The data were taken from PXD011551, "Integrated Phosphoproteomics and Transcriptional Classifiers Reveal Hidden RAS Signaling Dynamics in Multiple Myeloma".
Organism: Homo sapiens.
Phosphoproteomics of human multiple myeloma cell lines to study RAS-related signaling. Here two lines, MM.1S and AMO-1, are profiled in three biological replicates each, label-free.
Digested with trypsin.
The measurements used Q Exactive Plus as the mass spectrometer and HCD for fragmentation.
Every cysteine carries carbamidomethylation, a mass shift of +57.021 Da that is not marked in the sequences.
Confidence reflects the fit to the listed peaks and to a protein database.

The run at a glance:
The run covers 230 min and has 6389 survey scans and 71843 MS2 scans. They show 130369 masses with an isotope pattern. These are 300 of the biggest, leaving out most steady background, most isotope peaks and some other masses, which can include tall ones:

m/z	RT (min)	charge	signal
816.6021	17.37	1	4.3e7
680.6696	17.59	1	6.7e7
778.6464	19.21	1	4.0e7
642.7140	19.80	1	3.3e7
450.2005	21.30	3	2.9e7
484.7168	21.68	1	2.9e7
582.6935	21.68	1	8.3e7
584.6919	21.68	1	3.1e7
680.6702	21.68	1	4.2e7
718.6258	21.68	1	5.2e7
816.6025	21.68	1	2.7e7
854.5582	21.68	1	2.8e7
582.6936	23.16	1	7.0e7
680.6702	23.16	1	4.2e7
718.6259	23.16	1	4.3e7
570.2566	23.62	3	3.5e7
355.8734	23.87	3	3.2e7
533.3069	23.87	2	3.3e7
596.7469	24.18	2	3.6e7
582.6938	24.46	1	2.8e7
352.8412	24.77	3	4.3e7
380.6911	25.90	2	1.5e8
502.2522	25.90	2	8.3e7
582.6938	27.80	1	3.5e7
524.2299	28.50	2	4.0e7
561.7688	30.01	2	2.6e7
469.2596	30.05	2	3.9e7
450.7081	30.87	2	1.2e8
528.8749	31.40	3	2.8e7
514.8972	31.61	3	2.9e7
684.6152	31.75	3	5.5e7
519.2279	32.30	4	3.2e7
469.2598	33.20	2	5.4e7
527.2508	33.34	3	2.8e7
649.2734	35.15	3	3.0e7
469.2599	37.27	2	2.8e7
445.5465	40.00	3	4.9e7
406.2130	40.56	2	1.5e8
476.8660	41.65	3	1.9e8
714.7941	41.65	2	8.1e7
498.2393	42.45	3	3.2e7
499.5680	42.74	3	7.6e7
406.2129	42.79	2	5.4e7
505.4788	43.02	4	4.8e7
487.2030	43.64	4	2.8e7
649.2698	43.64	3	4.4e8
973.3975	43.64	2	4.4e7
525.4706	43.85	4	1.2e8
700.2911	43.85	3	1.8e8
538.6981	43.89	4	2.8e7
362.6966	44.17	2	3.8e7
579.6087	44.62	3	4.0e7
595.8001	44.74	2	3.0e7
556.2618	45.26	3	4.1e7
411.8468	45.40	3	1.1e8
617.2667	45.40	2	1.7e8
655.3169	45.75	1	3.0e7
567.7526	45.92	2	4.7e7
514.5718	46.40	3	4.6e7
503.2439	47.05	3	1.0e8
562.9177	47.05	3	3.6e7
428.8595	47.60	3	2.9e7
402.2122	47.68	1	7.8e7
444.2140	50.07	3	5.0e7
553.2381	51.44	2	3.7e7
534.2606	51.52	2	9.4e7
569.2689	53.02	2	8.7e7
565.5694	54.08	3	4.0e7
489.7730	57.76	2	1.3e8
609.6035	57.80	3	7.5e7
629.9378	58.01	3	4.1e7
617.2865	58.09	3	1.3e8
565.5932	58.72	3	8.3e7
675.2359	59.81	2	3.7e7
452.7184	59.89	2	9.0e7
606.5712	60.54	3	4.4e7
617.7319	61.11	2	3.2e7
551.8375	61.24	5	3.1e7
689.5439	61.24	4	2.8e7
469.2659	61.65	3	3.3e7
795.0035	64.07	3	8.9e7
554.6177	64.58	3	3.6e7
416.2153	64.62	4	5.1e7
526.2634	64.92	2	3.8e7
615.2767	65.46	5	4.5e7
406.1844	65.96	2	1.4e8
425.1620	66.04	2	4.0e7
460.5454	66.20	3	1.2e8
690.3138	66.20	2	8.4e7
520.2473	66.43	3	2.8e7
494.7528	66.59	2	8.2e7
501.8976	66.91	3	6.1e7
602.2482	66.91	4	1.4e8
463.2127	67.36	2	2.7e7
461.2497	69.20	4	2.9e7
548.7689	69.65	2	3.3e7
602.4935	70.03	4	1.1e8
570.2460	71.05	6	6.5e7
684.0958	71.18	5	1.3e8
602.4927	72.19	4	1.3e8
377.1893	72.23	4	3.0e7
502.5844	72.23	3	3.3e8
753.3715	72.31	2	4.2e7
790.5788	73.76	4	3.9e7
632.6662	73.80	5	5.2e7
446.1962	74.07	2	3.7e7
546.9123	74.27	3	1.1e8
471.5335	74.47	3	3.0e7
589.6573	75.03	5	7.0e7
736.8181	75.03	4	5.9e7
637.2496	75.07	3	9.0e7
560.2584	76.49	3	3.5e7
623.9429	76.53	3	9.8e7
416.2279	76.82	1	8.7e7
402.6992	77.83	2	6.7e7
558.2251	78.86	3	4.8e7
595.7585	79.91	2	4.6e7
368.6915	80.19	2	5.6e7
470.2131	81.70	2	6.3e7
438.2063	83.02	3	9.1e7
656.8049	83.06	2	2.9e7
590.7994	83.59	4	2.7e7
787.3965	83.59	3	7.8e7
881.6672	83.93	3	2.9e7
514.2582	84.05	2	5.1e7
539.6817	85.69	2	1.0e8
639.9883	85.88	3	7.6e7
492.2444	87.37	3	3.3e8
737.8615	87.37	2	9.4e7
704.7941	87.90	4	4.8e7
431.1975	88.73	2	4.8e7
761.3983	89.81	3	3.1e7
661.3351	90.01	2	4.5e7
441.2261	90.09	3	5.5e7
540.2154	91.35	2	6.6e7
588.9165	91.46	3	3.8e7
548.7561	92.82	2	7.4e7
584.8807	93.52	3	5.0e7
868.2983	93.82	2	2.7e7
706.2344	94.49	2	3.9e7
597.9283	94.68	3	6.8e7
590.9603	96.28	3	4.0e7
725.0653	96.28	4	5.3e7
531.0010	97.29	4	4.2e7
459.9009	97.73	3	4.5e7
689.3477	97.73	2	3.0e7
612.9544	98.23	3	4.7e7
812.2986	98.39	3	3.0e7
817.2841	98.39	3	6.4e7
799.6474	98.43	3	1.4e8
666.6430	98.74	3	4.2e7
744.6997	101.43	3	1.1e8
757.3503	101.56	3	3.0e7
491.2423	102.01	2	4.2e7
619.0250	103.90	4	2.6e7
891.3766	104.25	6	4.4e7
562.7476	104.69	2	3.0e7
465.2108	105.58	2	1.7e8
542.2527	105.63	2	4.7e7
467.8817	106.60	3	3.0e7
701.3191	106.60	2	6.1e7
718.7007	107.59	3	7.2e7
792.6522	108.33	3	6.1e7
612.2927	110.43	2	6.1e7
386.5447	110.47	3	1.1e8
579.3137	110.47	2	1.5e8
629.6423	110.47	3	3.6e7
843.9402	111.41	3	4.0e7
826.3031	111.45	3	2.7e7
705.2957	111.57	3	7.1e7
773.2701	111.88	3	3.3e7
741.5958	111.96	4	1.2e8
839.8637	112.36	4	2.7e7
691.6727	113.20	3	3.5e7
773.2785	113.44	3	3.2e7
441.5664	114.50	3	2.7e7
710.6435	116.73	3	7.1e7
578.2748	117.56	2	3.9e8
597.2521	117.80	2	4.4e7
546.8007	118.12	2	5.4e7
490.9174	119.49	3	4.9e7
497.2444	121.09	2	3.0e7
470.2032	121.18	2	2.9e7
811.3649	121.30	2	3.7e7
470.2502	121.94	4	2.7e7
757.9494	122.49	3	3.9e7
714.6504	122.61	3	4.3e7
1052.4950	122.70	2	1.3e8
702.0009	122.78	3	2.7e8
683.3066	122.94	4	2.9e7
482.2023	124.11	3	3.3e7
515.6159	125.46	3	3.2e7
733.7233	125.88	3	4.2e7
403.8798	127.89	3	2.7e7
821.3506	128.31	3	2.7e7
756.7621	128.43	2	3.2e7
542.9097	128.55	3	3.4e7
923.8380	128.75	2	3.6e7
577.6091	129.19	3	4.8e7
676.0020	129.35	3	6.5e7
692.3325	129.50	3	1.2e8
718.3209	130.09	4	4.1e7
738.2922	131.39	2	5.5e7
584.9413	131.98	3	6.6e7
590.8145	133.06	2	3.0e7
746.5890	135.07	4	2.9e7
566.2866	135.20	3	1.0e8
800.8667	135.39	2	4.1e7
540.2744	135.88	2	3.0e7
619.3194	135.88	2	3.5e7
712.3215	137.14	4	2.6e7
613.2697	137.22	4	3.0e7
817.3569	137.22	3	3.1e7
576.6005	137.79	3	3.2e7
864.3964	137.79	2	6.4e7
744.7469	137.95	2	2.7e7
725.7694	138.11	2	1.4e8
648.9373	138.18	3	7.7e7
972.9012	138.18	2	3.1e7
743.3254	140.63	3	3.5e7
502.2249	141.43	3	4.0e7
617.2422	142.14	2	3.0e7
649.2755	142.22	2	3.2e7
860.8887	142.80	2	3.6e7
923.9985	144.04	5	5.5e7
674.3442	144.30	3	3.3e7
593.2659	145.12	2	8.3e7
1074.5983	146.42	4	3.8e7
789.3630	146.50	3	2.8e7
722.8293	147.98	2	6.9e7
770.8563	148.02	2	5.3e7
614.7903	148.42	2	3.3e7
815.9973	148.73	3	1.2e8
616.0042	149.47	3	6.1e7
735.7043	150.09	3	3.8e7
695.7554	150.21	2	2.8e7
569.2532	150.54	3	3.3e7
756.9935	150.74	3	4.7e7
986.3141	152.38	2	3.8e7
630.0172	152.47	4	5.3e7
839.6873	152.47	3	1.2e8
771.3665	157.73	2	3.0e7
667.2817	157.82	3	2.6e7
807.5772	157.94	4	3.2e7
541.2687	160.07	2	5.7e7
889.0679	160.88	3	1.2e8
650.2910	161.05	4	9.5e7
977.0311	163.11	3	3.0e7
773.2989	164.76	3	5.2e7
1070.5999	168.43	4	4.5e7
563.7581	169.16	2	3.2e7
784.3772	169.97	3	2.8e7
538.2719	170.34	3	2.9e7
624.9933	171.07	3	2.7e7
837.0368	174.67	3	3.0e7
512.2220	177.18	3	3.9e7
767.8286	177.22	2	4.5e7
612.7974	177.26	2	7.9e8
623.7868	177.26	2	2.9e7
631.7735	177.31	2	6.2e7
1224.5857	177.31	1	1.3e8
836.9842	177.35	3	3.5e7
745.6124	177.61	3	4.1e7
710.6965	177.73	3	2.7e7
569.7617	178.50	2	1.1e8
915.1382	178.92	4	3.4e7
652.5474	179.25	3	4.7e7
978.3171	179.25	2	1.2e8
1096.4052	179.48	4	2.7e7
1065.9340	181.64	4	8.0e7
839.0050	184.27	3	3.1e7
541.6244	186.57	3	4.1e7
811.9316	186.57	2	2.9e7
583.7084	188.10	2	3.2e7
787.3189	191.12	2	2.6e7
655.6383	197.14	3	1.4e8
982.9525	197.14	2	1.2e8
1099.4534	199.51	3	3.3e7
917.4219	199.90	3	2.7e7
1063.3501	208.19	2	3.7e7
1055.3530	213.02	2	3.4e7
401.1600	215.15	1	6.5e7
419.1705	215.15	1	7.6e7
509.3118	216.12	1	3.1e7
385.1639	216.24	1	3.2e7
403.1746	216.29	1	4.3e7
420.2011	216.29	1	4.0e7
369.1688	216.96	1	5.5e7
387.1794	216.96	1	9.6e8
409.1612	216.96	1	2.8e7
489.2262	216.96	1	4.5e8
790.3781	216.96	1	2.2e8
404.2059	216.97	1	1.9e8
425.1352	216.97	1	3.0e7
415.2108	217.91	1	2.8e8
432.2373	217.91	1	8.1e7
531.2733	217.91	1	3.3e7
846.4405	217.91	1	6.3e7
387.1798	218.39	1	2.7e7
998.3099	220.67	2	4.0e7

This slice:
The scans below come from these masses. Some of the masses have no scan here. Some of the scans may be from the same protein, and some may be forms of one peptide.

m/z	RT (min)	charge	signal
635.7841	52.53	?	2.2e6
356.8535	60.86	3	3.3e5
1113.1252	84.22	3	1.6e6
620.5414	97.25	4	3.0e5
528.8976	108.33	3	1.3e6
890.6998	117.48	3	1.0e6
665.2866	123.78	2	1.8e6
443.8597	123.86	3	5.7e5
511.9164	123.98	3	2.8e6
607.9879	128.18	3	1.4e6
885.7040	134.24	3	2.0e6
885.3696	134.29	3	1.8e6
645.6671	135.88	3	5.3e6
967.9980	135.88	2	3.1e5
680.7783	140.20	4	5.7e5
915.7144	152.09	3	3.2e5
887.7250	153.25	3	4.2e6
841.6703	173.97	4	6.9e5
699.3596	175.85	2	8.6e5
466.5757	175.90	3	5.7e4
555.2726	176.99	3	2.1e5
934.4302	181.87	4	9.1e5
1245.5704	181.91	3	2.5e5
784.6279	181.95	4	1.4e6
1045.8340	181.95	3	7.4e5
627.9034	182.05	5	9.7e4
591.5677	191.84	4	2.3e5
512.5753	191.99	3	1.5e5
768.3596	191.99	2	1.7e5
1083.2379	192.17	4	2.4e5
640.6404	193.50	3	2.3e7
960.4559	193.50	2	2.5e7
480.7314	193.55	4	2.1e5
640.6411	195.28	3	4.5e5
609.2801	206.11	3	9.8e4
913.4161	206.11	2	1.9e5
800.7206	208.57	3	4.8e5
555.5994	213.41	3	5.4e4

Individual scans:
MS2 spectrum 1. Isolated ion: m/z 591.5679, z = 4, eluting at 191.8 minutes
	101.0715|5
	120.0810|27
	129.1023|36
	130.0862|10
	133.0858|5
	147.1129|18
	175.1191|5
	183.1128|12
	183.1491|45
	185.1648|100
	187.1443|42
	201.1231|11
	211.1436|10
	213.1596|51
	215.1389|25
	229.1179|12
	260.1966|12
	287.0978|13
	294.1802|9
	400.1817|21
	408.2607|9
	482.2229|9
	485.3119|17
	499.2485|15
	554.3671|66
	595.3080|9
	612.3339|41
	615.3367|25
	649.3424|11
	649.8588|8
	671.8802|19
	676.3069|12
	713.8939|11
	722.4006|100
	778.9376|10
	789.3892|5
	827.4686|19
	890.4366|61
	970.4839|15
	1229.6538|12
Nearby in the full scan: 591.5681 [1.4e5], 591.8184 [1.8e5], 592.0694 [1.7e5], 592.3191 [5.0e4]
Matched peaks:
147.1129 y1
1229.6538 y10
615.3367 y10(2+)
671.8802 y11(2+)
499.2485 b4
129.1023 y1-18
130.0862 y1-17
482.2229 b4-17
101.0715 a1
120.0810 imm F
Likeliest peptide: QQLEKIS(ph)LLTDS(ph)LLKVFVK selected as M+1 (prob. 25%); or QQLEKIS(ph)LLT(ph)DSLLKVFVK selected as M+1 (prob. 10%)
Localization is not certain.
From: Centrosome-associated protein 350 (CEP350, Q5VT06), if the peptide is right

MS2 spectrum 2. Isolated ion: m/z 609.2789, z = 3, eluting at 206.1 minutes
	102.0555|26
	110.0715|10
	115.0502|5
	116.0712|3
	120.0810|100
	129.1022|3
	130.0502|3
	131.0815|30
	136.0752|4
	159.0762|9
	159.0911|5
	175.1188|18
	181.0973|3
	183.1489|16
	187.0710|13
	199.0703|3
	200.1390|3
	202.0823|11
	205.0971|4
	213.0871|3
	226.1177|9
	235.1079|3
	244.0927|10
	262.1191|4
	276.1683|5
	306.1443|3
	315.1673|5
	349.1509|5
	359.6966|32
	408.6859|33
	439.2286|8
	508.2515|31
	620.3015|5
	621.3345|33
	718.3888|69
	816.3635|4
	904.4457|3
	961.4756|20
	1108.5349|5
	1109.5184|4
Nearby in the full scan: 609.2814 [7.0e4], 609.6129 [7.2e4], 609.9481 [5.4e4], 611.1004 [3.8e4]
Matched peaks:
175.1188 y1
276.1683 y2
439.2286 y3
816.3635 y6
408.6859 y6(2+)
159.0762 b2
306.1443 b3
620.3015 b6
508.2515 y4-98
621.3345 y5-98
718.3888 y6-98
359.6966 y6-98(2+)
904.4457 y8-98
961.4756 y9-98
1108.5349 y10-98
131.0815 a2
115.0502 GG internal
187.0710 GE internal
202.0823 SN internal
205.0971 FG internal
235.1079 FS internal
244.0927 GGE internal
262.1191 FGG internal
315.1673 SNL internal
349.1509 FSN internal
102.0555 imm E
120.0810 imm F
136.0752 imm Y
Likeliest peptide: SAFSNLFGGEPLS(ph)YTR (prob. 99%)
From: Transferrin receptor protein 1 (TFRC, P02786)

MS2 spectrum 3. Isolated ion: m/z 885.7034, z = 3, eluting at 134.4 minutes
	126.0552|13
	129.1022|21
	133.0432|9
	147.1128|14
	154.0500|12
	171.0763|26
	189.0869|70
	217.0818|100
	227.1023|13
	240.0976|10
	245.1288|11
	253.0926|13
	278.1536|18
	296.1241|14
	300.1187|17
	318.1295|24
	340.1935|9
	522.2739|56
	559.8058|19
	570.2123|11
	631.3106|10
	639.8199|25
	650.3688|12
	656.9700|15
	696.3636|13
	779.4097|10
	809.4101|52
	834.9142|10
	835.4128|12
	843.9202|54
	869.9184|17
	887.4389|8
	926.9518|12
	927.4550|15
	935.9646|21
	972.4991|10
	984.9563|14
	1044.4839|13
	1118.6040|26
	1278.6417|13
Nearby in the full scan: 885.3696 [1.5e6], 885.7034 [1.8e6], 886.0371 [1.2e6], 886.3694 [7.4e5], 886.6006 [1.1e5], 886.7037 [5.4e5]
Matched peaks:
147.1128 y1
278.1536 y2
522.2739 y4
650.3688 y5
779.4097 y6
1118.6040 y9
559.8058 y9(2+)
1278.6417 y10
639.8199 y10(2+)
696.3636 y11(2+)
809.4101 y13(2+)
984.9563 y16(2+)
217.0818 b2
318.1295 b3
129.1022 y1-18
631.3106 y10-17(2+)
843.9202 y14-98(2+)
887.4389 y15-98(2+)
935.9646 y16-98(2+)
300.1187 b3-18
189.0869 a2
227.1023 PE internal
245.1288 PF internal
133.0432 imm C(cam)
Likeliest peptide: SETSS(ph)NPSS(ph)PEICPNKEKPFMK selected as M+1 (prob. 50%); or SETS(ph)SNPSS(ph)PEICPNKEKPFMK selected as M+1 (prob. 40%)
Localization is not certain.
From: Rap1 GTPase-activating protein 2 (RAP1GAP2, Q684P5)

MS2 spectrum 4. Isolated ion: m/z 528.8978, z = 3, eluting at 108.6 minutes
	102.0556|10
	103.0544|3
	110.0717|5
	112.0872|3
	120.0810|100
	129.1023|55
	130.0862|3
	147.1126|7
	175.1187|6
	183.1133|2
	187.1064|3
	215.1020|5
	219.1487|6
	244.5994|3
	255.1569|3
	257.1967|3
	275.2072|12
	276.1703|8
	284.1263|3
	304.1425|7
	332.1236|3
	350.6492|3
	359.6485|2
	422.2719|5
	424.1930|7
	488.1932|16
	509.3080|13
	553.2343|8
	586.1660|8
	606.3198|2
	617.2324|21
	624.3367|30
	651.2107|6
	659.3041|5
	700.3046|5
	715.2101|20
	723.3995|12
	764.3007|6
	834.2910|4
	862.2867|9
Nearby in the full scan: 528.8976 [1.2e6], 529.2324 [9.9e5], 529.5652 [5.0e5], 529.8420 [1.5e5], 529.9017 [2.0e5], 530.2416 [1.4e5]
Matched peaks:
147.1126 y1
275.2072 y2
422.2719 y3
509.3080 y4
255.1569 y4(2+)
624.3367 y5
723.3995 y6
304.1425 b2
586.1660 b4
715.2101 b5
862.2867 b6
129.1023 y1-18
130.0862 y1-17
257.1967 y2-18
606.3198 y5-18
488.1932 b4-98
244.5994 b4-98(2+)
617.2324 b5-98
651.2107 b5-64
764.3007 b6-98
187.1064 VD-28 internal
215.1020 VD internal
276.1703 FK internal
102.0556 imm E
112.0872 imm R-17
120.0810 imm F
Likeliest peptide: RM(ox)S(ph)DEFVDSFKK (prob. 99%)
From: Bcl2-associated agonist of cell death (BAD, Q92934)

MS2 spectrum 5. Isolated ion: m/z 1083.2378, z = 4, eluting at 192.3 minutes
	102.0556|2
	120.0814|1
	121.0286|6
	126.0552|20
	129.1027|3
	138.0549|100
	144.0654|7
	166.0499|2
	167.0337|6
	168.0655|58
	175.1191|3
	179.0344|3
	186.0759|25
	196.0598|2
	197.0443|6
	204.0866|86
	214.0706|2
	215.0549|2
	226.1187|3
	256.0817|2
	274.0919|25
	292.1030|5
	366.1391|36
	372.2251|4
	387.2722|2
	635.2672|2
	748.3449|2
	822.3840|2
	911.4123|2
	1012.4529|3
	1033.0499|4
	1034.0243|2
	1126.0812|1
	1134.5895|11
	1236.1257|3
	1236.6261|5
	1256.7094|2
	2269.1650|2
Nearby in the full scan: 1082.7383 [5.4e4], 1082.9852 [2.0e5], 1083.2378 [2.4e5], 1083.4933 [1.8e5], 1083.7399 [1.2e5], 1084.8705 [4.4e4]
Matched peaks:
175.1191 y1
387.2722 y3
635.2672 b5
748.3449 b6
911.4123 b7
1012.4529 b8
226.1187 b2-18
138.0549 oxonium HexNAc fragment
144.0654 oxonium HexNAc fragment
168.0655 oxonium HexNAc-2H2O
186.0759 oxonium HexNAc-H2O
204.0866 oxonium HexNAc
366.1391 oxonium HexHexNAc
1033.0499 Y0(2+)
1134.5895 Y1(2+)
1236.1257 Y2(2+)
102.0556 imm E
120.0814 imm F
1236.6261 Y2(2+) 13C
Likeliest peptide: KDFEDLYTPVNGSIVIVR, glycosylated (about 2264 Da of glycan, composition uncertain), taking the precursor as the M+1 isotope peak (prob. 90%)
From: Transferrin receptor protein 1 (TFRC, P02786)

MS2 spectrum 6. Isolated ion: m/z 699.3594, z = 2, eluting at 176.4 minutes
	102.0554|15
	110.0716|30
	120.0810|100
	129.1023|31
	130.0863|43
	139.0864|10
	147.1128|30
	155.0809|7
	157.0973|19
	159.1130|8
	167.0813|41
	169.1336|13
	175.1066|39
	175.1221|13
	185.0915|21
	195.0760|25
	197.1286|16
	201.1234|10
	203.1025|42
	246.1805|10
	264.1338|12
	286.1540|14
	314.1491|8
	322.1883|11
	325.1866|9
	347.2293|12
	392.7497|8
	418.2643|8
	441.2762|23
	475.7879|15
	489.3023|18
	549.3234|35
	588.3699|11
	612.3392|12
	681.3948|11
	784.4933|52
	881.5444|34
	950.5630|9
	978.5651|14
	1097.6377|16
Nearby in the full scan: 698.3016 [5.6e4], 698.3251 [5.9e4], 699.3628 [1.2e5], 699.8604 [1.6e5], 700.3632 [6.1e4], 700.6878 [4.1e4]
Matched peaks:
147.1128 y1
246.1805 y2
347.2293 y3
418.2643 y4
489.3023 y5
588.3699 y6
784.4933 y8
392.7497 y8(2+)
881.5444 y9
441.2762 y9(2+)
203.1025 b2
129.1023 y1-18
130.0863 y1-17
950.5630 y10-98
475.7879 y10-98(2+)
1097.6377 y11-98
549.3234 y11-98(2+)
185.0915 b2-18
175.1066 a2
169.1336 PV-28 internal
197.1286 PV internal
201.1234 TV internal
120.0810 imm F
Likeliest peptide: TTFS(ph)PPVVAATVK (prob. 99%)
From: Rap1 GTPase-activating protein 2 (RAP1GAP2, Q684P5)

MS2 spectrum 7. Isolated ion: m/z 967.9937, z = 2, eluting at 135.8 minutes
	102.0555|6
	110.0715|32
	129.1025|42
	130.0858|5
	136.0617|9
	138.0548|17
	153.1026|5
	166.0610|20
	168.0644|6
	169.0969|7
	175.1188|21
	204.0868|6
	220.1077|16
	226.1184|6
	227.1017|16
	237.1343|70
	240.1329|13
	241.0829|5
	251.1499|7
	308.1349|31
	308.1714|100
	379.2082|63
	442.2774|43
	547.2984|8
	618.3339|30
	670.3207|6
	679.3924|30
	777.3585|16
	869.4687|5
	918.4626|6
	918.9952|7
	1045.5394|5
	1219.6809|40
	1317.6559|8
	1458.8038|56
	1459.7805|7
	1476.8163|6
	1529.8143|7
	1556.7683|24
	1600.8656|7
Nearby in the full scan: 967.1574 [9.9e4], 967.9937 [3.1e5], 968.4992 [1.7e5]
Matched peaks:
175.1188 y1
442.2774 y4
777.3585 y7
1317.6559 y13
1556.7683 y16
918.4626 y19(2+)
237.1343 b2
308.1714 b3
379.2082 b4
547.2984 b6
618.3339 b7
1045.5394 b12
679.3924 y7-98
1219.6809 y13-98
1458.8038 y16-98
1600.8656 y18-98
869.4687 y19-98(2+)
169.0969 AP internal
240.1329 AAP internal
110.0715 imm H
Likeliest peptide: VHAAPAAPSATALPAS(ph)PVAR (prob. 99%)
From: SH2 domain-containing protein 3C (SH2D3C, Q8N5H7)

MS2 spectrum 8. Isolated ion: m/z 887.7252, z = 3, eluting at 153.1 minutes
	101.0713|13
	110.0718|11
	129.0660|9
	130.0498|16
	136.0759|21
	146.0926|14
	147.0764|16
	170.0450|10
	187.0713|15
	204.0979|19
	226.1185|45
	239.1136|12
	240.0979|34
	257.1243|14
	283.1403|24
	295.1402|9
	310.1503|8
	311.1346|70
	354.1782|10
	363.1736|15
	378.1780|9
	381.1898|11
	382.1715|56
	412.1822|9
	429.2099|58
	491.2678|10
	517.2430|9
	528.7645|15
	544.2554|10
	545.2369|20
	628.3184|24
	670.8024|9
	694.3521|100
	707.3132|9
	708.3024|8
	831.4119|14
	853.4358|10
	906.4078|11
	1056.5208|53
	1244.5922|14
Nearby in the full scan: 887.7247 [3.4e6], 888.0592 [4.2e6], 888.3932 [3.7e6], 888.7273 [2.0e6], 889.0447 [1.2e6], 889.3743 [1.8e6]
Matched peaks:
147.0764 y1
204.0979 y2
429.2099 y4
694.3521 y7
831.4119 y8
1056.5208 y10
528.7645 y10(2+)
1244.5922 y12
257.1243 b2
129.0660 y1-18
130.0498 y1-17
187.0713 y2-17
412.1822 y4-17
239.1136 b2-18
240.0979 b2-17
310.1503 b3-18
311.1346 b3-17
381.1898 b4-18
382.1715 b4-17
544.2554 b5-18
545.2369 b5-17
707.3132 b6-18
708.3024 b6-17
906.4078 b8-18
101.0713 a1
226.1185 PQ internal
283.1403 PQG internal
354.1782 APQG internal
628.3184 PQHPPA internal
110.0718 imm H
136.0759 imm Y
Likeliest peptide: QQAAYYAQTS(ph)PQGMPQHPPAPQGQ (prob. 80%); or QQAAYYAQT(ph)SPQGMPQHPPAPQGQ (prob. 10%)
Localization is not certain.
From: Far upstream element-binding protein 1 (FUBP1, Q96AE4)

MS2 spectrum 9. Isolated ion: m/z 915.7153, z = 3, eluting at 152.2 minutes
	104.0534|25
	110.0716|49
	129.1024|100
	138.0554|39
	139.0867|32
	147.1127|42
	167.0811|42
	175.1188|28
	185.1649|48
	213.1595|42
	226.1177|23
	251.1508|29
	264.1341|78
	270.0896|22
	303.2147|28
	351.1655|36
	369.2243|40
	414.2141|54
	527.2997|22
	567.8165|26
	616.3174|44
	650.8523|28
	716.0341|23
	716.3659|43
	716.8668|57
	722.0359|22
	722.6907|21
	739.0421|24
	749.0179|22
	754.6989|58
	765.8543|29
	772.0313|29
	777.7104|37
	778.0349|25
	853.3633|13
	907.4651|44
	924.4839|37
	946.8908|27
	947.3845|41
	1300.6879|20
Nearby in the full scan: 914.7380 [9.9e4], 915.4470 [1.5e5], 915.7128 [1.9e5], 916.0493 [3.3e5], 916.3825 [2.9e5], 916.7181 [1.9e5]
Matched peaks:
147.1127 y1
924.4839 y8
567.8165 y10(2+)
129.1024 y1-18
907.4651 y8-17
1300.6879 y12-98
650.8523 y12-98(2+)
104.0534 imm M
110.0716 imm H
Likeliest peptide: MSS(ph)PPSS(ph)PQKCPS(ph)PINEHNGLIK (prob. 25%); or MS(ph)S(ph)PPSSPQKCPS(ph)PINEHNGLIK (prob. 10%); or MS(ph)SPPSS(ph)PQKCPS(ph)PINEHNGLIK (prob. 10%); or MSS(ph)PPS(ph)SPQKCPS(ph)PINEHNGLIK (prob. 5%)
Localization is not certain.
From: Fibronectin type-III domain-containing protein 3A (FNDC3A, Q9Y2H6), if the peptide is right

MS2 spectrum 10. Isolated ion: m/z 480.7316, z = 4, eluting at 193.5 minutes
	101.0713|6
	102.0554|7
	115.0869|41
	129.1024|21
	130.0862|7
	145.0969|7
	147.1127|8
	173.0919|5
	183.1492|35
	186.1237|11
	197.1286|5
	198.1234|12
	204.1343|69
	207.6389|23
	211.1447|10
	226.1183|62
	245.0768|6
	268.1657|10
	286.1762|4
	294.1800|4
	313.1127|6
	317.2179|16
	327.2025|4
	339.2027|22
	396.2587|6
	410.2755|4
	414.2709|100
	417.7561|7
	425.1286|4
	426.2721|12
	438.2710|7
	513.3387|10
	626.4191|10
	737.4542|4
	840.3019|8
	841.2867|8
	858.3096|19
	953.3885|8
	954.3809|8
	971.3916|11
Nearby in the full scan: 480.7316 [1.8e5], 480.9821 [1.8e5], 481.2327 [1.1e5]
Matched peaks:
147.1127 y1
204.1343 y2
317.2179 y3
414.2709 y4
207.6389 y4(2+)
513.3387 y5
626.4191 y6
426.2721 y8(2+)
173.0919 b2
129.1024 y1-18
130.0862 y1-17
186.1237 y2-18
396.2587 y4-18
737.4542 y7-17
417.7561 y8-17(2+)
858.3096 b8-98
971.3916 b9-98
145.0969 a2
183.1492 IP-28 internal
197.1286 VP internal
198.1234 PQ-28 internal
211.1447 IP internal
226.1183 PQ internal
245.0768 ED internal
268.1657 PIG internal
339.2027 IPQ internal
438.2710 PQLV internal
101.0713 imm Q
102.0554 imm E
Likeliest peptide: ATNES(ph)EDEIPQLVPIGK (prob. 95%); or AT(ph)NESEDEIPQLVPIGK (prob. 5%)
Localization is not certain.
From: Ribosomal L1 domain-containing protein 1 (RSL1D1, O76021)

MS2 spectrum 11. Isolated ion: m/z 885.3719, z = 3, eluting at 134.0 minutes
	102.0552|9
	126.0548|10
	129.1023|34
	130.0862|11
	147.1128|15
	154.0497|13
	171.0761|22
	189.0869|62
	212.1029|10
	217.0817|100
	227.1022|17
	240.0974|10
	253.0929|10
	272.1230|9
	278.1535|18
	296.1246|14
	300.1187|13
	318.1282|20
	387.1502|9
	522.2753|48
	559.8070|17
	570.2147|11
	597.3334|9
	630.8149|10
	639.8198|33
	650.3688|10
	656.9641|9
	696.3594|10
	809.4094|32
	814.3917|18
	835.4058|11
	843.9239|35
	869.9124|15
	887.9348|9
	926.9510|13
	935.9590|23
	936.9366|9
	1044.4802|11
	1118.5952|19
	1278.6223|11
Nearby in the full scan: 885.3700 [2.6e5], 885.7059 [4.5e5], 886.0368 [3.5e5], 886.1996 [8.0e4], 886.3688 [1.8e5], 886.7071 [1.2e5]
Matched peaks:
147.1128 y1
278.1535 y2
522.2753 y4
650.3688 y5
1118.5952 y9
559.8070 y9(2+)
1278.6223 y10
639.8198 y10(2+)
696.3594 y11(2+)
809.4094 y13(2+)
217.0817 b2
318.1282 b3
129.1023 y1-18
130.0862 y1-17
630.8149 y10-18(2+)
843.9239 y14-98(2+)
935.9590 y16-98(2+)
300.1187 b3-18
387.1502 b4-18
189.0869 a2
212.1029 NP internal
227.1022 PE internal
597.3334 PNKEK internal
102.0552 imm E
Likeliest peptide: SETSS(ph)NPSS(ph)PEICPNKEKPFMK (prob. 45%); or SETS(ph)SNPSS(ph)PEICPNKEKPFMK (prob. 30%); or SETSSNPS(ph)S(ph)PEICPNKEKPFMK (prob. 10%)
Localization is not certain.
From: Rap1 GTPase-activating protein 2 (RAP1GAP2, Q684P5)

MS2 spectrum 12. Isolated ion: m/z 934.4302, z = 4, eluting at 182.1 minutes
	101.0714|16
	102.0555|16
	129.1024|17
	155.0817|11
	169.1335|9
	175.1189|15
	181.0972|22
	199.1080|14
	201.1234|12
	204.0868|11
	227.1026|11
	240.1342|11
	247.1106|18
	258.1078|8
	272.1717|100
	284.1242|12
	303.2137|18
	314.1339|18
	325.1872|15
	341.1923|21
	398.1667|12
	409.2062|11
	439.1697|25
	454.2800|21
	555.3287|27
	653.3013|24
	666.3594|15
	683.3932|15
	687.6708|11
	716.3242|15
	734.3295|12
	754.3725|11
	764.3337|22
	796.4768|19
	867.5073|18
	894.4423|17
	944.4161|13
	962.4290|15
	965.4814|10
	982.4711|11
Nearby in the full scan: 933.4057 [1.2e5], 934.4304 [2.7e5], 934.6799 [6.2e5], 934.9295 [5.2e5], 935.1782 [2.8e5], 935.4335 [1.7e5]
Matched peaks:
175.1189 y1
272.1717 y2
439.1697 y3
653.3013 y5
894.4423 y7
965.4814 y8
734.3295 b6
962.4290 b8
341.1923 y3-98
454.2800 y4-98
555.3287 y5-98
764.3337 y6-17
867.5073 y8-98
240.1342 b2-18
716.3242 b6-18
944.4161 b8-18
102.0555 a1
155.0817 PG internal
199.1080 EP-28 internal
227.1026 EP internal
258.1078 QE internal
284.1242 PGE internal
314.1339 EPS internal
325.1872 PVQ internal
398.1667 PGEN internal
101.0714 imm Q
Likeliest peptide: EKEPSYPMPVQETQAPESPGENSEQALQTLS(ph)PR (prob. 90%)
From: Mitochondrial antiviral-signaling protein (MAVS, Q7Z434)

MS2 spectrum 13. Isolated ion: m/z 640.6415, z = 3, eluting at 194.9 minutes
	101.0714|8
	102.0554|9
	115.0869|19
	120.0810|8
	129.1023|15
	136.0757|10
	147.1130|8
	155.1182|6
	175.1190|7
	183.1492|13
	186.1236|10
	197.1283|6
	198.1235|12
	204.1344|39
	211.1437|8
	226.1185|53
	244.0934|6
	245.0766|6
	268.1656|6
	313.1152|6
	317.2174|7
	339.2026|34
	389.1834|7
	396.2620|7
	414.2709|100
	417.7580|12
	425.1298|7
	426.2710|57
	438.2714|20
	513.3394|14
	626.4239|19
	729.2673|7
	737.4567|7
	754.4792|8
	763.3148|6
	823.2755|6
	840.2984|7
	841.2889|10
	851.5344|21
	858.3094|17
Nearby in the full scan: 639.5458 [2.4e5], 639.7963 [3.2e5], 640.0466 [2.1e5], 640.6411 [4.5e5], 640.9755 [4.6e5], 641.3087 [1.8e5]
Same neutral mass as scan 10, in a different charge state. Shared peaks include scan 10's y1, y2, y3, y4, y5, y6 and y8(2+).
Matched peaks:
147.1130 y1
204.1344 y2
317.2174 y3
414.2709 y4
513.3394 y5
626.4239 y6
754.4792 y7
851.5344 y8
426.2710 y8(2+)
129.1023 y1-18
186.1236 y2-18
396.2620 y4-18
737.4567 y7-17
417.7580 y8-17(2+)
729.2673 b7-98
858.3094 b8-98
183.1492 IP-28 internal
197.1283 VP internal
198.1235 PQ-28 internal
211.1437 IP internal
226.1185 PQ internal
244.0934 NE internal
245.0766 ED internal
268.1656 PIG internal
339.2026 IPQ internal
438.2714 PQLV internal
101.0714 imm Q
102.0554 imm E
Likeliest peptide: ATNES(ph)EDEIPQLVPIGK (prob. 65%); or AT(ph)NESEDEIPQLVPIGK (prob. 35%)
Localization is not certain.
From: Ribosomal L1 domain-containing protein 1 (RSL1D1, O76021)

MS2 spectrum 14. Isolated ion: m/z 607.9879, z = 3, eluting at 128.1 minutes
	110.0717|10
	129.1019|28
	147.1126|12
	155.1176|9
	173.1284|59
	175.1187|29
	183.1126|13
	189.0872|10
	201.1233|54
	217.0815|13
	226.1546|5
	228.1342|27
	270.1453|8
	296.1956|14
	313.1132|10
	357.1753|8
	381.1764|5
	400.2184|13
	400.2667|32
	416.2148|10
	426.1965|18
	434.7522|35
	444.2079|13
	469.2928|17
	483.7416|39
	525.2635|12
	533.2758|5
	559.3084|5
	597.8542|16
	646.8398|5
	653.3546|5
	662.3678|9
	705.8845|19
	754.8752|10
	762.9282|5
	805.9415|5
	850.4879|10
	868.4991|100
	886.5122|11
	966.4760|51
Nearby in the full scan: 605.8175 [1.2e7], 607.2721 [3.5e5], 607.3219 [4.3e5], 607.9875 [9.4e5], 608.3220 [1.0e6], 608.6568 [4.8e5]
Matched peaks:
175.1187 y1
400.2667 y3
966.4760 y8
483.7416 y8(2+)
533.2758 y9(2+)
646.8398 y12(2+)
754.8752 y14(2+)
201.1233 b2
469.2928 y4-98
868.4991 y8-98
434.7522 y8-98(2+)
597.8542 y12-98(2+)
662.3678 y13-98(2+)
705.8845 y14-98(2+)
805.9415 y16-98(2+)
183.1126 b2-18
296.1956 b3-18
173.1284 a2
189.0872 SE-28 internal
217.0815 SE internal
226.1546 PK internal
228.1342 GGL internal
357.1753 EGGL internal
400.2184 PSSK internal
Likeliest peptide: LSLSEGGLVPSSKS(ph)PKR (prob. 95%)
From: Charged multivesicular body protein 7 (CHMP7, Q8WUX9)

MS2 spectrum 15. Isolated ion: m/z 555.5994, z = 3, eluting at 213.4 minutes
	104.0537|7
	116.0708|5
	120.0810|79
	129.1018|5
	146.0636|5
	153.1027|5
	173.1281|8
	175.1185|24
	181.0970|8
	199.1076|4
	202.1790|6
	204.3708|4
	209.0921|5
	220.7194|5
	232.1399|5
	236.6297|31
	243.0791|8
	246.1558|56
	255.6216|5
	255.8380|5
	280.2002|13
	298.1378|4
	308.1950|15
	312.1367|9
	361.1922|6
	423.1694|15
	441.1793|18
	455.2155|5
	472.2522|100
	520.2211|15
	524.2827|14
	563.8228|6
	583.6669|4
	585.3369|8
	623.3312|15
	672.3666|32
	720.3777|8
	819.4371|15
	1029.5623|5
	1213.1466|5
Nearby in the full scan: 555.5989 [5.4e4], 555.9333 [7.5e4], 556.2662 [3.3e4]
Matched peaks:
175.1185 y1
246.1558 y2
472.2522 y4
236.6297 y4(2+)
585.3369 y5
672.3666 y6
819.4371 y7
1029.5623 y9
563.8228 y10(2+)
243.0791 b2-98
441.1793 b4-98
146.0636 a1
181.0970 PT-18 internal
199.1076 PT internal
298.1378 PEA internal
308.1950 PPL internal
104.0537 imm M
120.0810 imm F
Likeliest peptide: (ac)-MS(ph)PTPPLFSLPEAR (prob. 80%); or (ac)-MSPT(ph)PPLFSLPEAR (prob. 15%)
Localization is not certain.
From: THO complex subunit 1 (THOC1, Q96FV9)

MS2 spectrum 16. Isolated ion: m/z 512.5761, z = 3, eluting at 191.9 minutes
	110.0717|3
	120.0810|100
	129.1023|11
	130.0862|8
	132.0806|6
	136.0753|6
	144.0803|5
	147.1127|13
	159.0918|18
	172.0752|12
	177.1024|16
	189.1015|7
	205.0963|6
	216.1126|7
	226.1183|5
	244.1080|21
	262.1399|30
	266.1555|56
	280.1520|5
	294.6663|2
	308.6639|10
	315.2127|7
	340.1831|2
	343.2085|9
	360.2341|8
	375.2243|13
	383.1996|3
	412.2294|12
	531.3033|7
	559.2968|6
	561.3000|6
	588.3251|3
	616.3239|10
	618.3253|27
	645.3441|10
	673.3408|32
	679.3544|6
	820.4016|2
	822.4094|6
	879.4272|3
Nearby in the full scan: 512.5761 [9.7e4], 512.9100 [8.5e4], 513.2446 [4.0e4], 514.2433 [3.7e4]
Matched peaks:
147.1127 y1
262.1399 y2
375.2243 y3
561.3000 y4
618.3253 y5
383.1996 y6(2+)
822.4094 y7
879.4272 y8
343.2085 b3
129.1023 y1-18
130.0862 y1-17
412.2294 b4-98
559.2968 b5-98
280.1520 b5-98(2+)
616.3239 b6-98
308.6639 b6-98(2+)
673.3408 b7-98
820.4016 b8-98
315.2127 a3
177.1024 FG-28 internal
205.0963 FG internal
216.1126 GW-28 internal
244.1080 GW internal
120.0810 imm F
159.0918 imm W
Likeliest peptide: RSVS(ph)FGGFGWIDK (prob. 85%)
From: Rap1 GTPase-activating protein 2 (RAP1GAP2, Q684P5)

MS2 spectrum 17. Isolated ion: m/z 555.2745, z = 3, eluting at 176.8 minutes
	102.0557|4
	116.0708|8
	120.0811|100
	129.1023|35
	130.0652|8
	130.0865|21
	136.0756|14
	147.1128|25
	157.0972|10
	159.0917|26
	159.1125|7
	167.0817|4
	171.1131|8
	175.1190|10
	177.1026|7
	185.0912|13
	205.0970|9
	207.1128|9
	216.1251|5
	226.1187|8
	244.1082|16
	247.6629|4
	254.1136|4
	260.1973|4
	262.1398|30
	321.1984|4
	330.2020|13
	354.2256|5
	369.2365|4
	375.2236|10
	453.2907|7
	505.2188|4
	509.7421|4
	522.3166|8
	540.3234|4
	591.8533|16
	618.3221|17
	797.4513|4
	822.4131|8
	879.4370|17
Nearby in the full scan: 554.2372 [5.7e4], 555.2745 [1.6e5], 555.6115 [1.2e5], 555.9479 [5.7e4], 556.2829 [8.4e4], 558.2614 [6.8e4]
Relative to scan 16, the neutral mass is about 128.10 Da heavier. The peaks in common include scan 16's y1, y2, y3, y5, y7 and y8.
Matched peaks:
147.1128 y1
262.1398 y2
375.2236 y3
618.3221 y5
822.4131 y7
879.4370 y8
129.1023 y1-18
130.0865 y1-17
354.2256 b3-98
453.2907 b4-98
540.3234 b5-98
177.1026 FG-28 internal
205.0970 FG internal
244.1082 GW internal
120.0811 imm F
159.0917 imm W
Likeliest peptide: KRS(ph)VSFGGFGWIDK (prob. 90%); or KRSVS(ph)FGGFGWIDK (prob. 5%)
Localization is not certain.
From: Rap1 GTPase-activating protein 2 (RAP1GAP2, Q684P5)

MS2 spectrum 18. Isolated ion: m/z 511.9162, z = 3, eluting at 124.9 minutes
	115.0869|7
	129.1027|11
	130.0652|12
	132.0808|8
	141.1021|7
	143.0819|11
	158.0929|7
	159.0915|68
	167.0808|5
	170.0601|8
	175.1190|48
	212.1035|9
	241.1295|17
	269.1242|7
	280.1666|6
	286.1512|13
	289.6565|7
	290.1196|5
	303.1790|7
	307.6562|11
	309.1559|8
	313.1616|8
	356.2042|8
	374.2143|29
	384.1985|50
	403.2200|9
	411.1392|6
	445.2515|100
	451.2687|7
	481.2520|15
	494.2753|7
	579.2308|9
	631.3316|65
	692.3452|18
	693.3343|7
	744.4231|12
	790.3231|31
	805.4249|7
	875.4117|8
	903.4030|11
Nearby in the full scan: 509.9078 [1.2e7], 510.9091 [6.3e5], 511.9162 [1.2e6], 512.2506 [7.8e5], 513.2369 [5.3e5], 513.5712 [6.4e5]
Matched peaks:
175.1190 y1
303.1790 y2
374.2143 y3
445.2515 y4
631.3316 y5
744.4231 y6
411.1392 b3
579.2308 b5
290.1196 b5(2+)
790.3231 b7
903.4030 b8
158.0929 y1-17
286.1512 y2-17
356.2042 y3-18
307.6562 y5-17(2+)
313.1616 b3-98
384.1985 b4-98
481.2520 b5-98
241.1295 b5-98(2+)
289.6565 b6-98(2+)
692.3452 b7-98
805.4249 b8-98
403.2200 b8-98(2+)
875.4117 a8
115.0869 AA-28 internal
143.0819 AA internal
212.1035 PN internal
309.1559 PPN internal
159.0915 imm W
Likeliest peptide: SRS(ph)APPNLWAAQR (prob. 55%); or S(ph)RSAPPNLWAAQR (prob. 40%)
Localization is not certain.
From: Bcl2-associated agonist of cell death (BAD, Q92934)

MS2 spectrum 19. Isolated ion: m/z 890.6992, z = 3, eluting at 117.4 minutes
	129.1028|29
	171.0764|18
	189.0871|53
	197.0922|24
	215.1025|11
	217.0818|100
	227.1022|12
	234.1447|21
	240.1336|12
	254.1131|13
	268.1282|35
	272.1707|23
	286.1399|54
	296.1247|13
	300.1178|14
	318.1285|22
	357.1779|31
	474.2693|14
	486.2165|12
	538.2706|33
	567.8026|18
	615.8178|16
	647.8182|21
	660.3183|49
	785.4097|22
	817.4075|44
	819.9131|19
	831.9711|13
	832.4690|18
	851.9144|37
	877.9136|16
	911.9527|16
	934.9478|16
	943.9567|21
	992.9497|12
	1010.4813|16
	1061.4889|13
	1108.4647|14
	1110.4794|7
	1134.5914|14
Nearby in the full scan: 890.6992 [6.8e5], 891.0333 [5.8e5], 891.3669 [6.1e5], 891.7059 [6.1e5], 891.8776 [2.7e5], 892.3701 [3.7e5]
Matched peaks:
538.2706 y4
1134.5914 y9
567.8026 y9(2+)
647.8182 y10(2+)
817.4075 y13(2+)
992.9497 y16(2+)
217.0818 b2
318.1285 b3
129.1028 y1-18
474.2693 y4-64
615.8178 y10-64(2+)
785.4097 y13-64(2+)
851.9144 y14-98(2+)
943.9567 y16-98(2+)
300.1178 b3-18
189.0871 a2
227.1022 PE internal
Likeliest peptide: SETSS(ph)NPSS(ph)PEICPNKEKPFM(ox)K (prob. 45%); or SETS(ph)SNPSS(ph)PEICPNKEKPFM(ox)K (prob. 35%)
Localization is not certain.
From: Rap1 GTPase-activating protein 2 (RAP1GAP2, Q684P5), if the peptide is right

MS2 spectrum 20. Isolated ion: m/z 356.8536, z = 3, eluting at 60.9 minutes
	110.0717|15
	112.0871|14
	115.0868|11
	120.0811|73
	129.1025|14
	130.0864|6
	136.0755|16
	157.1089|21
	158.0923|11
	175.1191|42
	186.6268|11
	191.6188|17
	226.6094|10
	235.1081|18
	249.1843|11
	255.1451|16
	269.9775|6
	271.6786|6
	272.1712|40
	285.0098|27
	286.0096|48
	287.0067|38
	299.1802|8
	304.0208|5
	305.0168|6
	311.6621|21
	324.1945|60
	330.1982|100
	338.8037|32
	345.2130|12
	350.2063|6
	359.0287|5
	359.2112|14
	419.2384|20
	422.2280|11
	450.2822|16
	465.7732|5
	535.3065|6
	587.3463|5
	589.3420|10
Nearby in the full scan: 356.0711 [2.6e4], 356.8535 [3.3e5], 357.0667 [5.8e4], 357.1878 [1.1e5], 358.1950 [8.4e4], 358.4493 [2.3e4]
Matched peaks:
175.1191 y1
272.1712 y2
419.2384 y3
589.3420 y5
157.1089 b2(2+)
158.0923 y1-17
255.1451 y2-17
191.6188 b3-98(2+)
350.2063 b6-98(2+)
324.1945 precursor-98(3+)
112.0871 imm R-17
120.0811 imm F
Likeliest peptide: RRS(ph)GLFPR (prob. 99%)
From: Rap1 GTPase-activating protein 2 (RAP1GAP2, Q684P5)

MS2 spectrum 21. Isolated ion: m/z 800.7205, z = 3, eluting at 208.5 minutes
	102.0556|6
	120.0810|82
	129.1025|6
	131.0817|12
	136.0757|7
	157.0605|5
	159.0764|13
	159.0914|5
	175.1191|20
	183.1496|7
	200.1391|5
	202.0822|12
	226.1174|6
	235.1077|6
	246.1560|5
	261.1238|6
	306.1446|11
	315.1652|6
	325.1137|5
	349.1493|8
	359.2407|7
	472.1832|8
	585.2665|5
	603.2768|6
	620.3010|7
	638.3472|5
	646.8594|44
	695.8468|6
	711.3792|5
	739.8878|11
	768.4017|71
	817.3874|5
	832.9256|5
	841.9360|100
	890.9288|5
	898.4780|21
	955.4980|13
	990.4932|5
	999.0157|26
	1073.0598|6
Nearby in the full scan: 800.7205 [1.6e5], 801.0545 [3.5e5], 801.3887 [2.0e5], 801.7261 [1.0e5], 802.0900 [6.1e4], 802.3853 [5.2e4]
Matched peaks:
175.1191 y1
246.1560 y2
359.2407 y3
695.8468 y11(2+)
817.3874 y14(2+)
890.9288 y15(2+)
159.0764 b2
306.1446 b3
620.3010 b6
646.8594 y11-98(2+)
711.3792 y12-98(2+)
739.8878 y13-98(2+)
768.4017 y14-98(2+)
841.9360 y15-98(2+)
898.4780 y16-98(2+)
955.4980 y17-98(2+)
999.0157 y18-98(2+)
603.2768 b6-17
131.0817 a2
202.0822 SN internal
235.1077 FS internal
315.1652 SNL internal
349.1493 FSN internal
102.0556 imm E
120.0810 imm F
136.0757 imm Y
Likeliest peptide: SAFSNLFGGEPLS(ph)YTRFSLAR (prob. 40%); or SAFSNLFGGEPLSYTRFS(ph)LAR (prob. 35%); or SAFSNLFGGEPLSYT(ph)RFSLAR (prob. 20%)
Localization is not certain.
From: Transferrin receptor protein 1 (TFRC, P02786)

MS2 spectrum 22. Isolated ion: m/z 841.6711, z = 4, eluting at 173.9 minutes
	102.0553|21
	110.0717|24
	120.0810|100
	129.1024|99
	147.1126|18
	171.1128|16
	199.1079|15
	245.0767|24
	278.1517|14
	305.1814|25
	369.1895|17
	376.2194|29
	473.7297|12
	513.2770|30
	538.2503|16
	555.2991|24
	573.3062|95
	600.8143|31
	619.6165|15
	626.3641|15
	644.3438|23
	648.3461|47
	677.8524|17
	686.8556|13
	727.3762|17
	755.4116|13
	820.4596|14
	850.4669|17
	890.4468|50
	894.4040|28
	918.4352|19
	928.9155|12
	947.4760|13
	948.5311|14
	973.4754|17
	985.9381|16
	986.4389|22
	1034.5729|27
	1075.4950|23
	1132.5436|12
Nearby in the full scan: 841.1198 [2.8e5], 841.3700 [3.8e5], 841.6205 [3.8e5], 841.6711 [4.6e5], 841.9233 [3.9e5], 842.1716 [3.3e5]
Matched peaks:
147.1126 y1
278.1517 y2
573.3062 y5
644.3438 y6
1132.5436 y10
600.8143 b11(2+)
686.8556 b13(2+)
129.1024 y1-18
555.2991 y5-18
727.3762 y7-98
1034.5729 y10-98
890.4468 y16-98(2+)
677.8524 b13-18(2+)
369.1895 PDR internal
102.0553 imm E
Likeliest peptide: VKKQELANSSDATLPDRPLS(ph)PPLT(ph)APPTMK selected as M+1 (prob. 85%)
From: Rap1 GTPase-activating protein 2 (RAP1GAP2, Q684P5)

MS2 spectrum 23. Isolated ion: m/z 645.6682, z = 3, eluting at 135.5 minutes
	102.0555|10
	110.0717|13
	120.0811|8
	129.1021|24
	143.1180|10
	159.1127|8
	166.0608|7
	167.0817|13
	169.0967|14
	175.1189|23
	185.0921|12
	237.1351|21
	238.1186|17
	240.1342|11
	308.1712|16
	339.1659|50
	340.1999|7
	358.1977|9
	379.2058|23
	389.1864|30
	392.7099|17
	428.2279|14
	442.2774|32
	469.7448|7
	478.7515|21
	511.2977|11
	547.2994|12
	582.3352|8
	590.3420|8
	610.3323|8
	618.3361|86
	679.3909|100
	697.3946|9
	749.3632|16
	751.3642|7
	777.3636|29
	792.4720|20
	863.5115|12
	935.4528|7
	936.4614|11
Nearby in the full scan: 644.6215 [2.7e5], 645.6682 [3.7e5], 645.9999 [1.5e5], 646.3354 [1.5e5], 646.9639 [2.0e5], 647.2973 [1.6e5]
The same neutral mass as scan 7, in a different charge state and at about the same time. The peaks in common include scan 7's b2, b3, b4, b6, b7, y1, y4 and y7.
Matched peaks:
175.1189 y1
442.2774 y4
777.3636 y7
389.1864 y7(2+)
237.1351 b2
308.1712 b3
379.2058 b4
547.2994 b6
618.3361 b7
358.1977 b8(2+)
511.2977 y5-98
582.3352 y6-98
679.3909 y7-98
340.1999 y7-98(2+)
792.4720 y8-98
863.5115 y9-98
392.7099 b9-18(2+)
428.2279 b10-18(2+)
478.7515 b11-18(2+)
590.3420 a7
167.0817 PS-18 internal
169.0967 AP internal
185.0921 PS internal
240.1342 AAP internal
110.0717 imm H
Likeliest peptide: VHAAPAAPSATALPAS(ph)PVAR (prob. 99%)
From: SH2 domain-containing protein 3C (SH2D3C, Q8N5H7)

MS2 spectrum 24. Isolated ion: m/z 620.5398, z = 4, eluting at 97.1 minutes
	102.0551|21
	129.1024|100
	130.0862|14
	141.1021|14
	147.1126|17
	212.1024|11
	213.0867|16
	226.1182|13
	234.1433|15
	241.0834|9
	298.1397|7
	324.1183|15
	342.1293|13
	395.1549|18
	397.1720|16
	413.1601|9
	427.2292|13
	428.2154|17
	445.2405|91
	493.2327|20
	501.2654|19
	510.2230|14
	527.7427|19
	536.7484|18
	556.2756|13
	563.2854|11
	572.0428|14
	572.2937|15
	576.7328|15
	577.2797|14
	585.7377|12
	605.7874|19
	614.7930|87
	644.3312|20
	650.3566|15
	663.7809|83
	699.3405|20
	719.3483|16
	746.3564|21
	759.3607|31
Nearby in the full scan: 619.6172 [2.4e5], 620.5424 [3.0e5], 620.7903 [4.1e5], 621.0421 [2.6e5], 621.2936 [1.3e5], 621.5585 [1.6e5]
Matched peaks:
147.1126 y1
234.1433 y2
445.2405 y4
644.3312 y6
759.3607 y7
585.7377 b9(2+)
663.7809 b11(2+)
129.1024 y1-18
130.0862 y1-17
427.2292 y4-18
428.2154 y4-17
556.2756 y5-17
719.3483 b6-98
493.2327 b8-98(2+)
536.7484 b9-98(2+)
576.7328 b9-18(2+)
614.7930 b11-98(2+)
212.1024 PN internal
226.1182 QP internal
102.0551 imm E
Likeliest peptide: RQLS(ph)HDHESVGPPSLDAQPNSK (prob. 85%)
From: Rho GTPase-activating protein 21 (ARHGAP21, Q5T5U3)

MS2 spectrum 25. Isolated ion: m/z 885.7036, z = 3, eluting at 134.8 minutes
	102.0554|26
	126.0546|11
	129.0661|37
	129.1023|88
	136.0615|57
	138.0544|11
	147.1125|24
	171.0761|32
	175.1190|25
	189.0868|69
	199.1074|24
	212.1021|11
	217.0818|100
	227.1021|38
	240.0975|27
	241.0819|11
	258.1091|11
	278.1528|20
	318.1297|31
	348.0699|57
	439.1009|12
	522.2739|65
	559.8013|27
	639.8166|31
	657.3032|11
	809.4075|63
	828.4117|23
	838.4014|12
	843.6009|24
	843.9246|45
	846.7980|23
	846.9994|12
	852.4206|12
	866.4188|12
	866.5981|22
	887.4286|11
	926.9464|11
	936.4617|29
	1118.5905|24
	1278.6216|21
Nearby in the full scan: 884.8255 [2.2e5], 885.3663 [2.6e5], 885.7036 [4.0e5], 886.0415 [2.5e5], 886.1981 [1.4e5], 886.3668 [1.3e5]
Matched peaks:
147.1125 y1
278.1528 y2
522.2739 y4
1118.5905 y9
559.8013 y9(2+)
1278.6216 y10
639.8166 y10(2+)
809.4075 y13(2+)
217.0818 b2
318.1297 b3
129.1023 y1-18
843.9246 y14-98(2+)
887.4286 y15-98(2+)
189.0868 a2
199.1074 PE-28 internal
212.1021 NP internal
227.1021 PE internal
102.0554 imm E
Likeliest peptide: SETSS(ph)NPSS(ph)PEICPNKEKPFMK selected as M+1 (prob. 40%); or SETS(ph)SNPSS(ph)PEICPNKEKPFMK selected as M+1 (prob. 30%); or SETSSNPS(ph)S(ph)PEICPNKEKPFMK selected as M+1 (prob. 10%)
Localization is not certain.
From: Rap1 GTPase-activating protein 2 (RAP1GAP2, Q684P5), if the peptide is right

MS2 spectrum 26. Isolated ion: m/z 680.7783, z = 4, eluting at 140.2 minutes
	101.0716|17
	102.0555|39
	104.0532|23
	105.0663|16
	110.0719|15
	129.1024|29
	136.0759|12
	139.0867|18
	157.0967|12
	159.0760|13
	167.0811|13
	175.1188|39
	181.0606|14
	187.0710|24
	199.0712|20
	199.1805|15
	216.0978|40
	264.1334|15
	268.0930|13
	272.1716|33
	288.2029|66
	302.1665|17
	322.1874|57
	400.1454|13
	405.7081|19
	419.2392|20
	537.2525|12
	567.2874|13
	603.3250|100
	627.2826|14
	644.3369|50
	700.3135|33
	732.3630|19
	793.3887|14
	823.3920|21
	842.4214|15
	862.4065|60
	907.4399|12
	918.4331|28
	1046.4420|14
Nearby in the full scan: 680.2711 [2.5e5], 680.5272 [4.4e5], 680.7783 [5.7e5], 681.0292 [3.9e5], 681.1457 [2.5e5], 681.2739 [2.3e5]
Matched peaks:
175.1188 y1
322.1874 y2
419.2392 y3
603.3250 y5
302.1665 y5(2+)
732.3630 y6
918.4331 y8
537.2525 b5-98
700.3135 b6-98
102.0555 imm E
104.0532 imm M
110.0719 imm H
136.0759 imm Y
Likeliest peptide: S(ph)RHSSYPAGTEDDEGMGEEPSPFR selected as M+2 (prob. 35%); or SRHSS(ph)YPAGTEDDEGMGEEPSPFR selected as M+2 (prob. 25%); or SRHS(ph)SYPAGTEDDEGMGEEPSPFR selected as M+2 (prob. 20%)
Localization is not certain.
From: Bcl2-associated agonist of cell death (BAD, Q92934)

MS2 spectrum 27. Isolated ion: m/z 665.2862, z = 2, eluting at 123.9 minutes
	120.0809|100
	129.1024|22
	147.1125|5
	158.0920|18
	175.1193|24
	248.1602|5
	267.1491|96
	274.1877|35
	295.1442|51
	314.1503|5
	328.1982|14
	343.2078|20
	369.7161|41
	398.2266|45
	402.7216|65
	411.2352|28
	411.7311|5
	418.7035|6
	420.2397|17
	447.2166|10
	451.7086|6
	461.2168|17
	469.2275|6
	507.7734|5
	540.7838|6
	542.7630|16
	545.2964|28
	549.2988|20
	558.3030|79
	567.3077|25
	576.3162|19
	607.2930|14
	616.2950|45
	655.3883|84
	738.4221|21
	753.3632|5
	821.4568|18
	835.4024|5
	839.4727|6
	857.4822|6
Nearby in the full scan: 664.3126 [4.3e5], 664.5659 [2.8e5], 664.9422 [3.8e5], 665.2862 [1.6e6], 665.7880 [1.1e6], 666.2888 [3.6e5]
Matched peaks:
175.1193 y1
274.1877 y2
753.3632 y6
295.1442 b2
158.0920 y1-17
343.2078 y3-98
655.3883 y6-98
328.1982 y6-98(2+)
418.7035 y7-98(2+)
469.2275 y8-98(2+)
542.7630 y9-98(2+)
267.1491 a2
616.2950 precursor-98(2+)
120.0809 imm F
Likeliest peptide: FFTT(ph)PSKS(ph)VR (prob. 85%); or FFTT(ph)PS(ph)KSVR (prob. 10%)
Localization is not certain.
From: Ribosomal L1 domain-containing protein 1 (RSL1D1, O76021)

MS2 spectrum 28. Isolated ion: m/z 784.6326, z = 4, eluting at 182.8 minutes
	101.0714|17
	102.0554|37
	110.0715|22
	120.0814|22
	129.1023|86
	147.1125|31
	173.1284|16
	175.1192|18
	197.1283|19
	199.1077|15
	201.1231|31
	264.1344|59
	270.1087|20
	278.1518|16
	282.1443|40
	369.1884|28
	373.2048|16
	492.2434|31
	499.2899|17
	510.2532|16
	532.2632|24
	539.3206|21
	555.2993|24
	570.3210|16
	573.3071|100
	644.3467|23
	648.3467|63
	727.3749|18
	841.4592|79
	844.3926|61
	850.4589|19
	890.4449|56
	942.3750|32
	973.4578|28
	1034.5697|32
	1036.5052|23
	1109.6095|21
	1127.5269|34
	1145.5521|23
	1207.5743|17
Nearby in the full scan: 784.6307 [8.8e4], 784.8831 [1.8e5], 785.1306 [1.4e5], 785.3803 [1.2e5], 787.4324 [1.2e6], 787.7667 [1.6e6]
Matched peaks:
147.1125 y1
278.1518 y2
573.3071 y5
644.3467 y6
499.2899 b4
570.3210 b5
973.4578 b9
1145.5521 b11
129.1023 y1-18
555.2993 y5-18
727.3749 y7-98
1034.5697 y10-98
890.4449 y16-98(2+)
1127.5269 b11-18
369.1884 PDR internal
101.0714 imm Q
102.0554 imm E
Likeliest peptide: KQELANSSDATLPDRPLS(ph)PPLT(ph)APPTMK (prob. 90%)
From: Rap1 GTPase-activating protein 2 (RAP1GAP2, Q684P5)

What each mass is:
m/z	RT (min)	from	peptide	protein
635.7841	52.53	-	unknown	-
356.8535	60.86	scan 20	RRS(ph)GLFPR	RAP1GAP2
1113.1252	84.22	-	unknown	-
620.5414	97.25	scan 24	RQLS(ph)HDHESVGPPSLDAQPNSK	ARHGAP21
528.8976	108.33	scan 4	RM(ox)S(ph)DEFVDSFKK	BAD
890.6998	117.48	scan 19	SETSS(ph)NPSS(ph)PEICPNKEKPFM(ox)K (only a guess)	RAP1GAP2, if the peptide is right
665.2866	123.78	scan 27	FFTT(ph)PSKS(ph)VR (site uncertain)	RSL1D1
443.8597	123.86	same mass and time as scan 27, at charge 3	FFTT(ph)PSKS(ph)VR (site uncertain)	RSL1D1
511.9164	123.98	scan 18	SRS(ph)APPNLWAAQR (site uncertain)	BAD
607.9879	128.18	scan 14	LSLSEGGLVPSSKS(ph)PKR	CHMP7
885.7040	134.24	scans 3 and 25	SETSS(ph)NPSS(ph)PEICPNKEKPFMK selected as M+1 (site uncertain)	RAP1GAP2
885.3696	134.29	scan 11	SETSS(ph)NPSS(ph)PEICPNKEKPFMK (site uncertain)	RAP1GAP2
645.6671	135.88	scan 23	VHAAPAAPSATALPAS(ph)PVAR	SH2D3C
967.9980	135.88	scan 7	VHAAPAAPSATALPAS(ph)PVAR	SH2D3C
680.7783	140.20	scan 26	S(ph)RHSSYPAGTEDDEGMGEEPSPFR selected as M+2 (site uncertain)	BAD
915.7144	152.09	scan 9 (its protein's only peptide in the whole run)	MSS(ph)PPSS(ph)PQKCPS(ph)PINEHNGLIK (only a guess)	FNDC3A, if the peptide is right (rests on one peptide)
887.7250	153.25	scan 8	QQAAYYAQTS(ph)PQGMPQHPPAPQGQ (site uncertain)	FUBP1
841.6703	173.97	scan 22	VKKQELANSSDATLPDRPLS(ph)PPLT(ph)APPTMK selected as M+1	RAP1GAP2
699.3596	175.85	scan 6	TTFS(ph)PPVVAATVK	RAP1GAP2
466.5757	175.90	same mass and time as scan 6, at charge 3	TTFS(ph)PPVVAATVK	RAP1GAP2
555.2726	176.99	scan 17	KRS(ph)VSFGGFGWIDK (site uncertain)	RAP1GAP2
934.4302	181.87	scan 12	EKEPSYPMPVQETQAPESPGENSEQALQTLS(ph)PR	MAVS
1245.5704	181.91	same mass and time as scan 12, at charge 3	EKEPSYPMPVQETQAPESPGENSEQALQTLS(ph)PR	MAVS
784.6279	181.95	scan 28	KQELANSSDATLPDRPLS(ph)PPLT(ph)APPTMK	RAP1GAP2
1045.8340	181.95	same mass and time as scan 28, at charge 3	KQELANSSDATLPDRPLS(ph)PPLT(ph)APPTMK	RAP1GAP2
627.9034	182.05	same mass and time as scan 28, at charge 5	KQELANSSDATLPDRPLS(ph)PPLT(ph)APPTMK	RAP1GAP2
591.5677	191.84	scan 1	QQLEKIS(ph)LLTDS(ph)LLKVFVK selected as M+1 (only a guess)	CEP350, if the peptide is right
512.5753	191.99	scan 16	RSVS(ph)FGGFGWIDK	RAP1GAP2
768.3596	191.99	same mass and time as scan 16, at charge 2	RSVS(ph)FGGFGWIDK	RAP1GAP2
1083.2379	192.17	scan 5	KDFEDLYTPVNGSIVIVR plus an N-glycan near 2264 Da; its composition is open, taking the precursor as the M+1 isotope peak	TFRC
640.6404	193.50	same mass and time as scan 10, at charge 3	ATNES(ph)EDEIPQLVPIGK (site uncertain)	RSL1D1
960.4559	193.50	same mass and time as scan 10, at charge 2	ATNES(ph)EDEIPQLVPIGK (site uncertain)	RSL1D1
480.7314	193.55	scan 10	ATNES(ph)EDEIPQLVPIGK (site uncertain)	RSL1D1
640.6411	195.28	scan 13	ATNES(ph)EDEIPQLVPIGK (site uncertain)	RSL1D1
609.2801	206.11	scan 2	SAFSNLFGGEPLS(ph)YTR	TFRC
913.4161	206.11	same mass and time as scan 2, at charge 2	SAFSNLFGGEPLS(ph)YTR	TFRC
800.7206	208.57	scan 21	SAFSNLFGGEPLS(ph)YTRFSLAR (site uncertain)	TFRC
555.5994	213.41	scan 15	(ac)-MS(ph)PTPPLFSLPEAR (site uncertain)	THOC1

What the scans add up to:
- Scans 2, 5 and 21: 3 peptides of Transferrin receptor protein 1 (TFRC, P02786). These scans cover residues 7-27 and 241-258 of its 760 residues.
- Scans 3, 6, 11, 16, 17, 20, 22 and 28: 7 peptides of Rap1 GTPase-activating protein 2 (RAP1GAP2, Q684P5). These scans cover residues 5-18, 26-55, 541-553, 562-569 and 605-626 of its 730 residues. Scans 19 and 25 may belong here too.
- Scans 4, 18 and 26: 3 peptides of Bcl2-associated agonist of cell death (BAD, Q92934). These scans cover residues 71-94, 97-109 and 116-127 of its 168 residues.
- Scans 10, 13 and 27: 2 peptides of Ribosomal L1 domain-containing protein 1 (RSL1D1, O76021). These scans cover residues 357-373 and 462-471 of its 490 residues.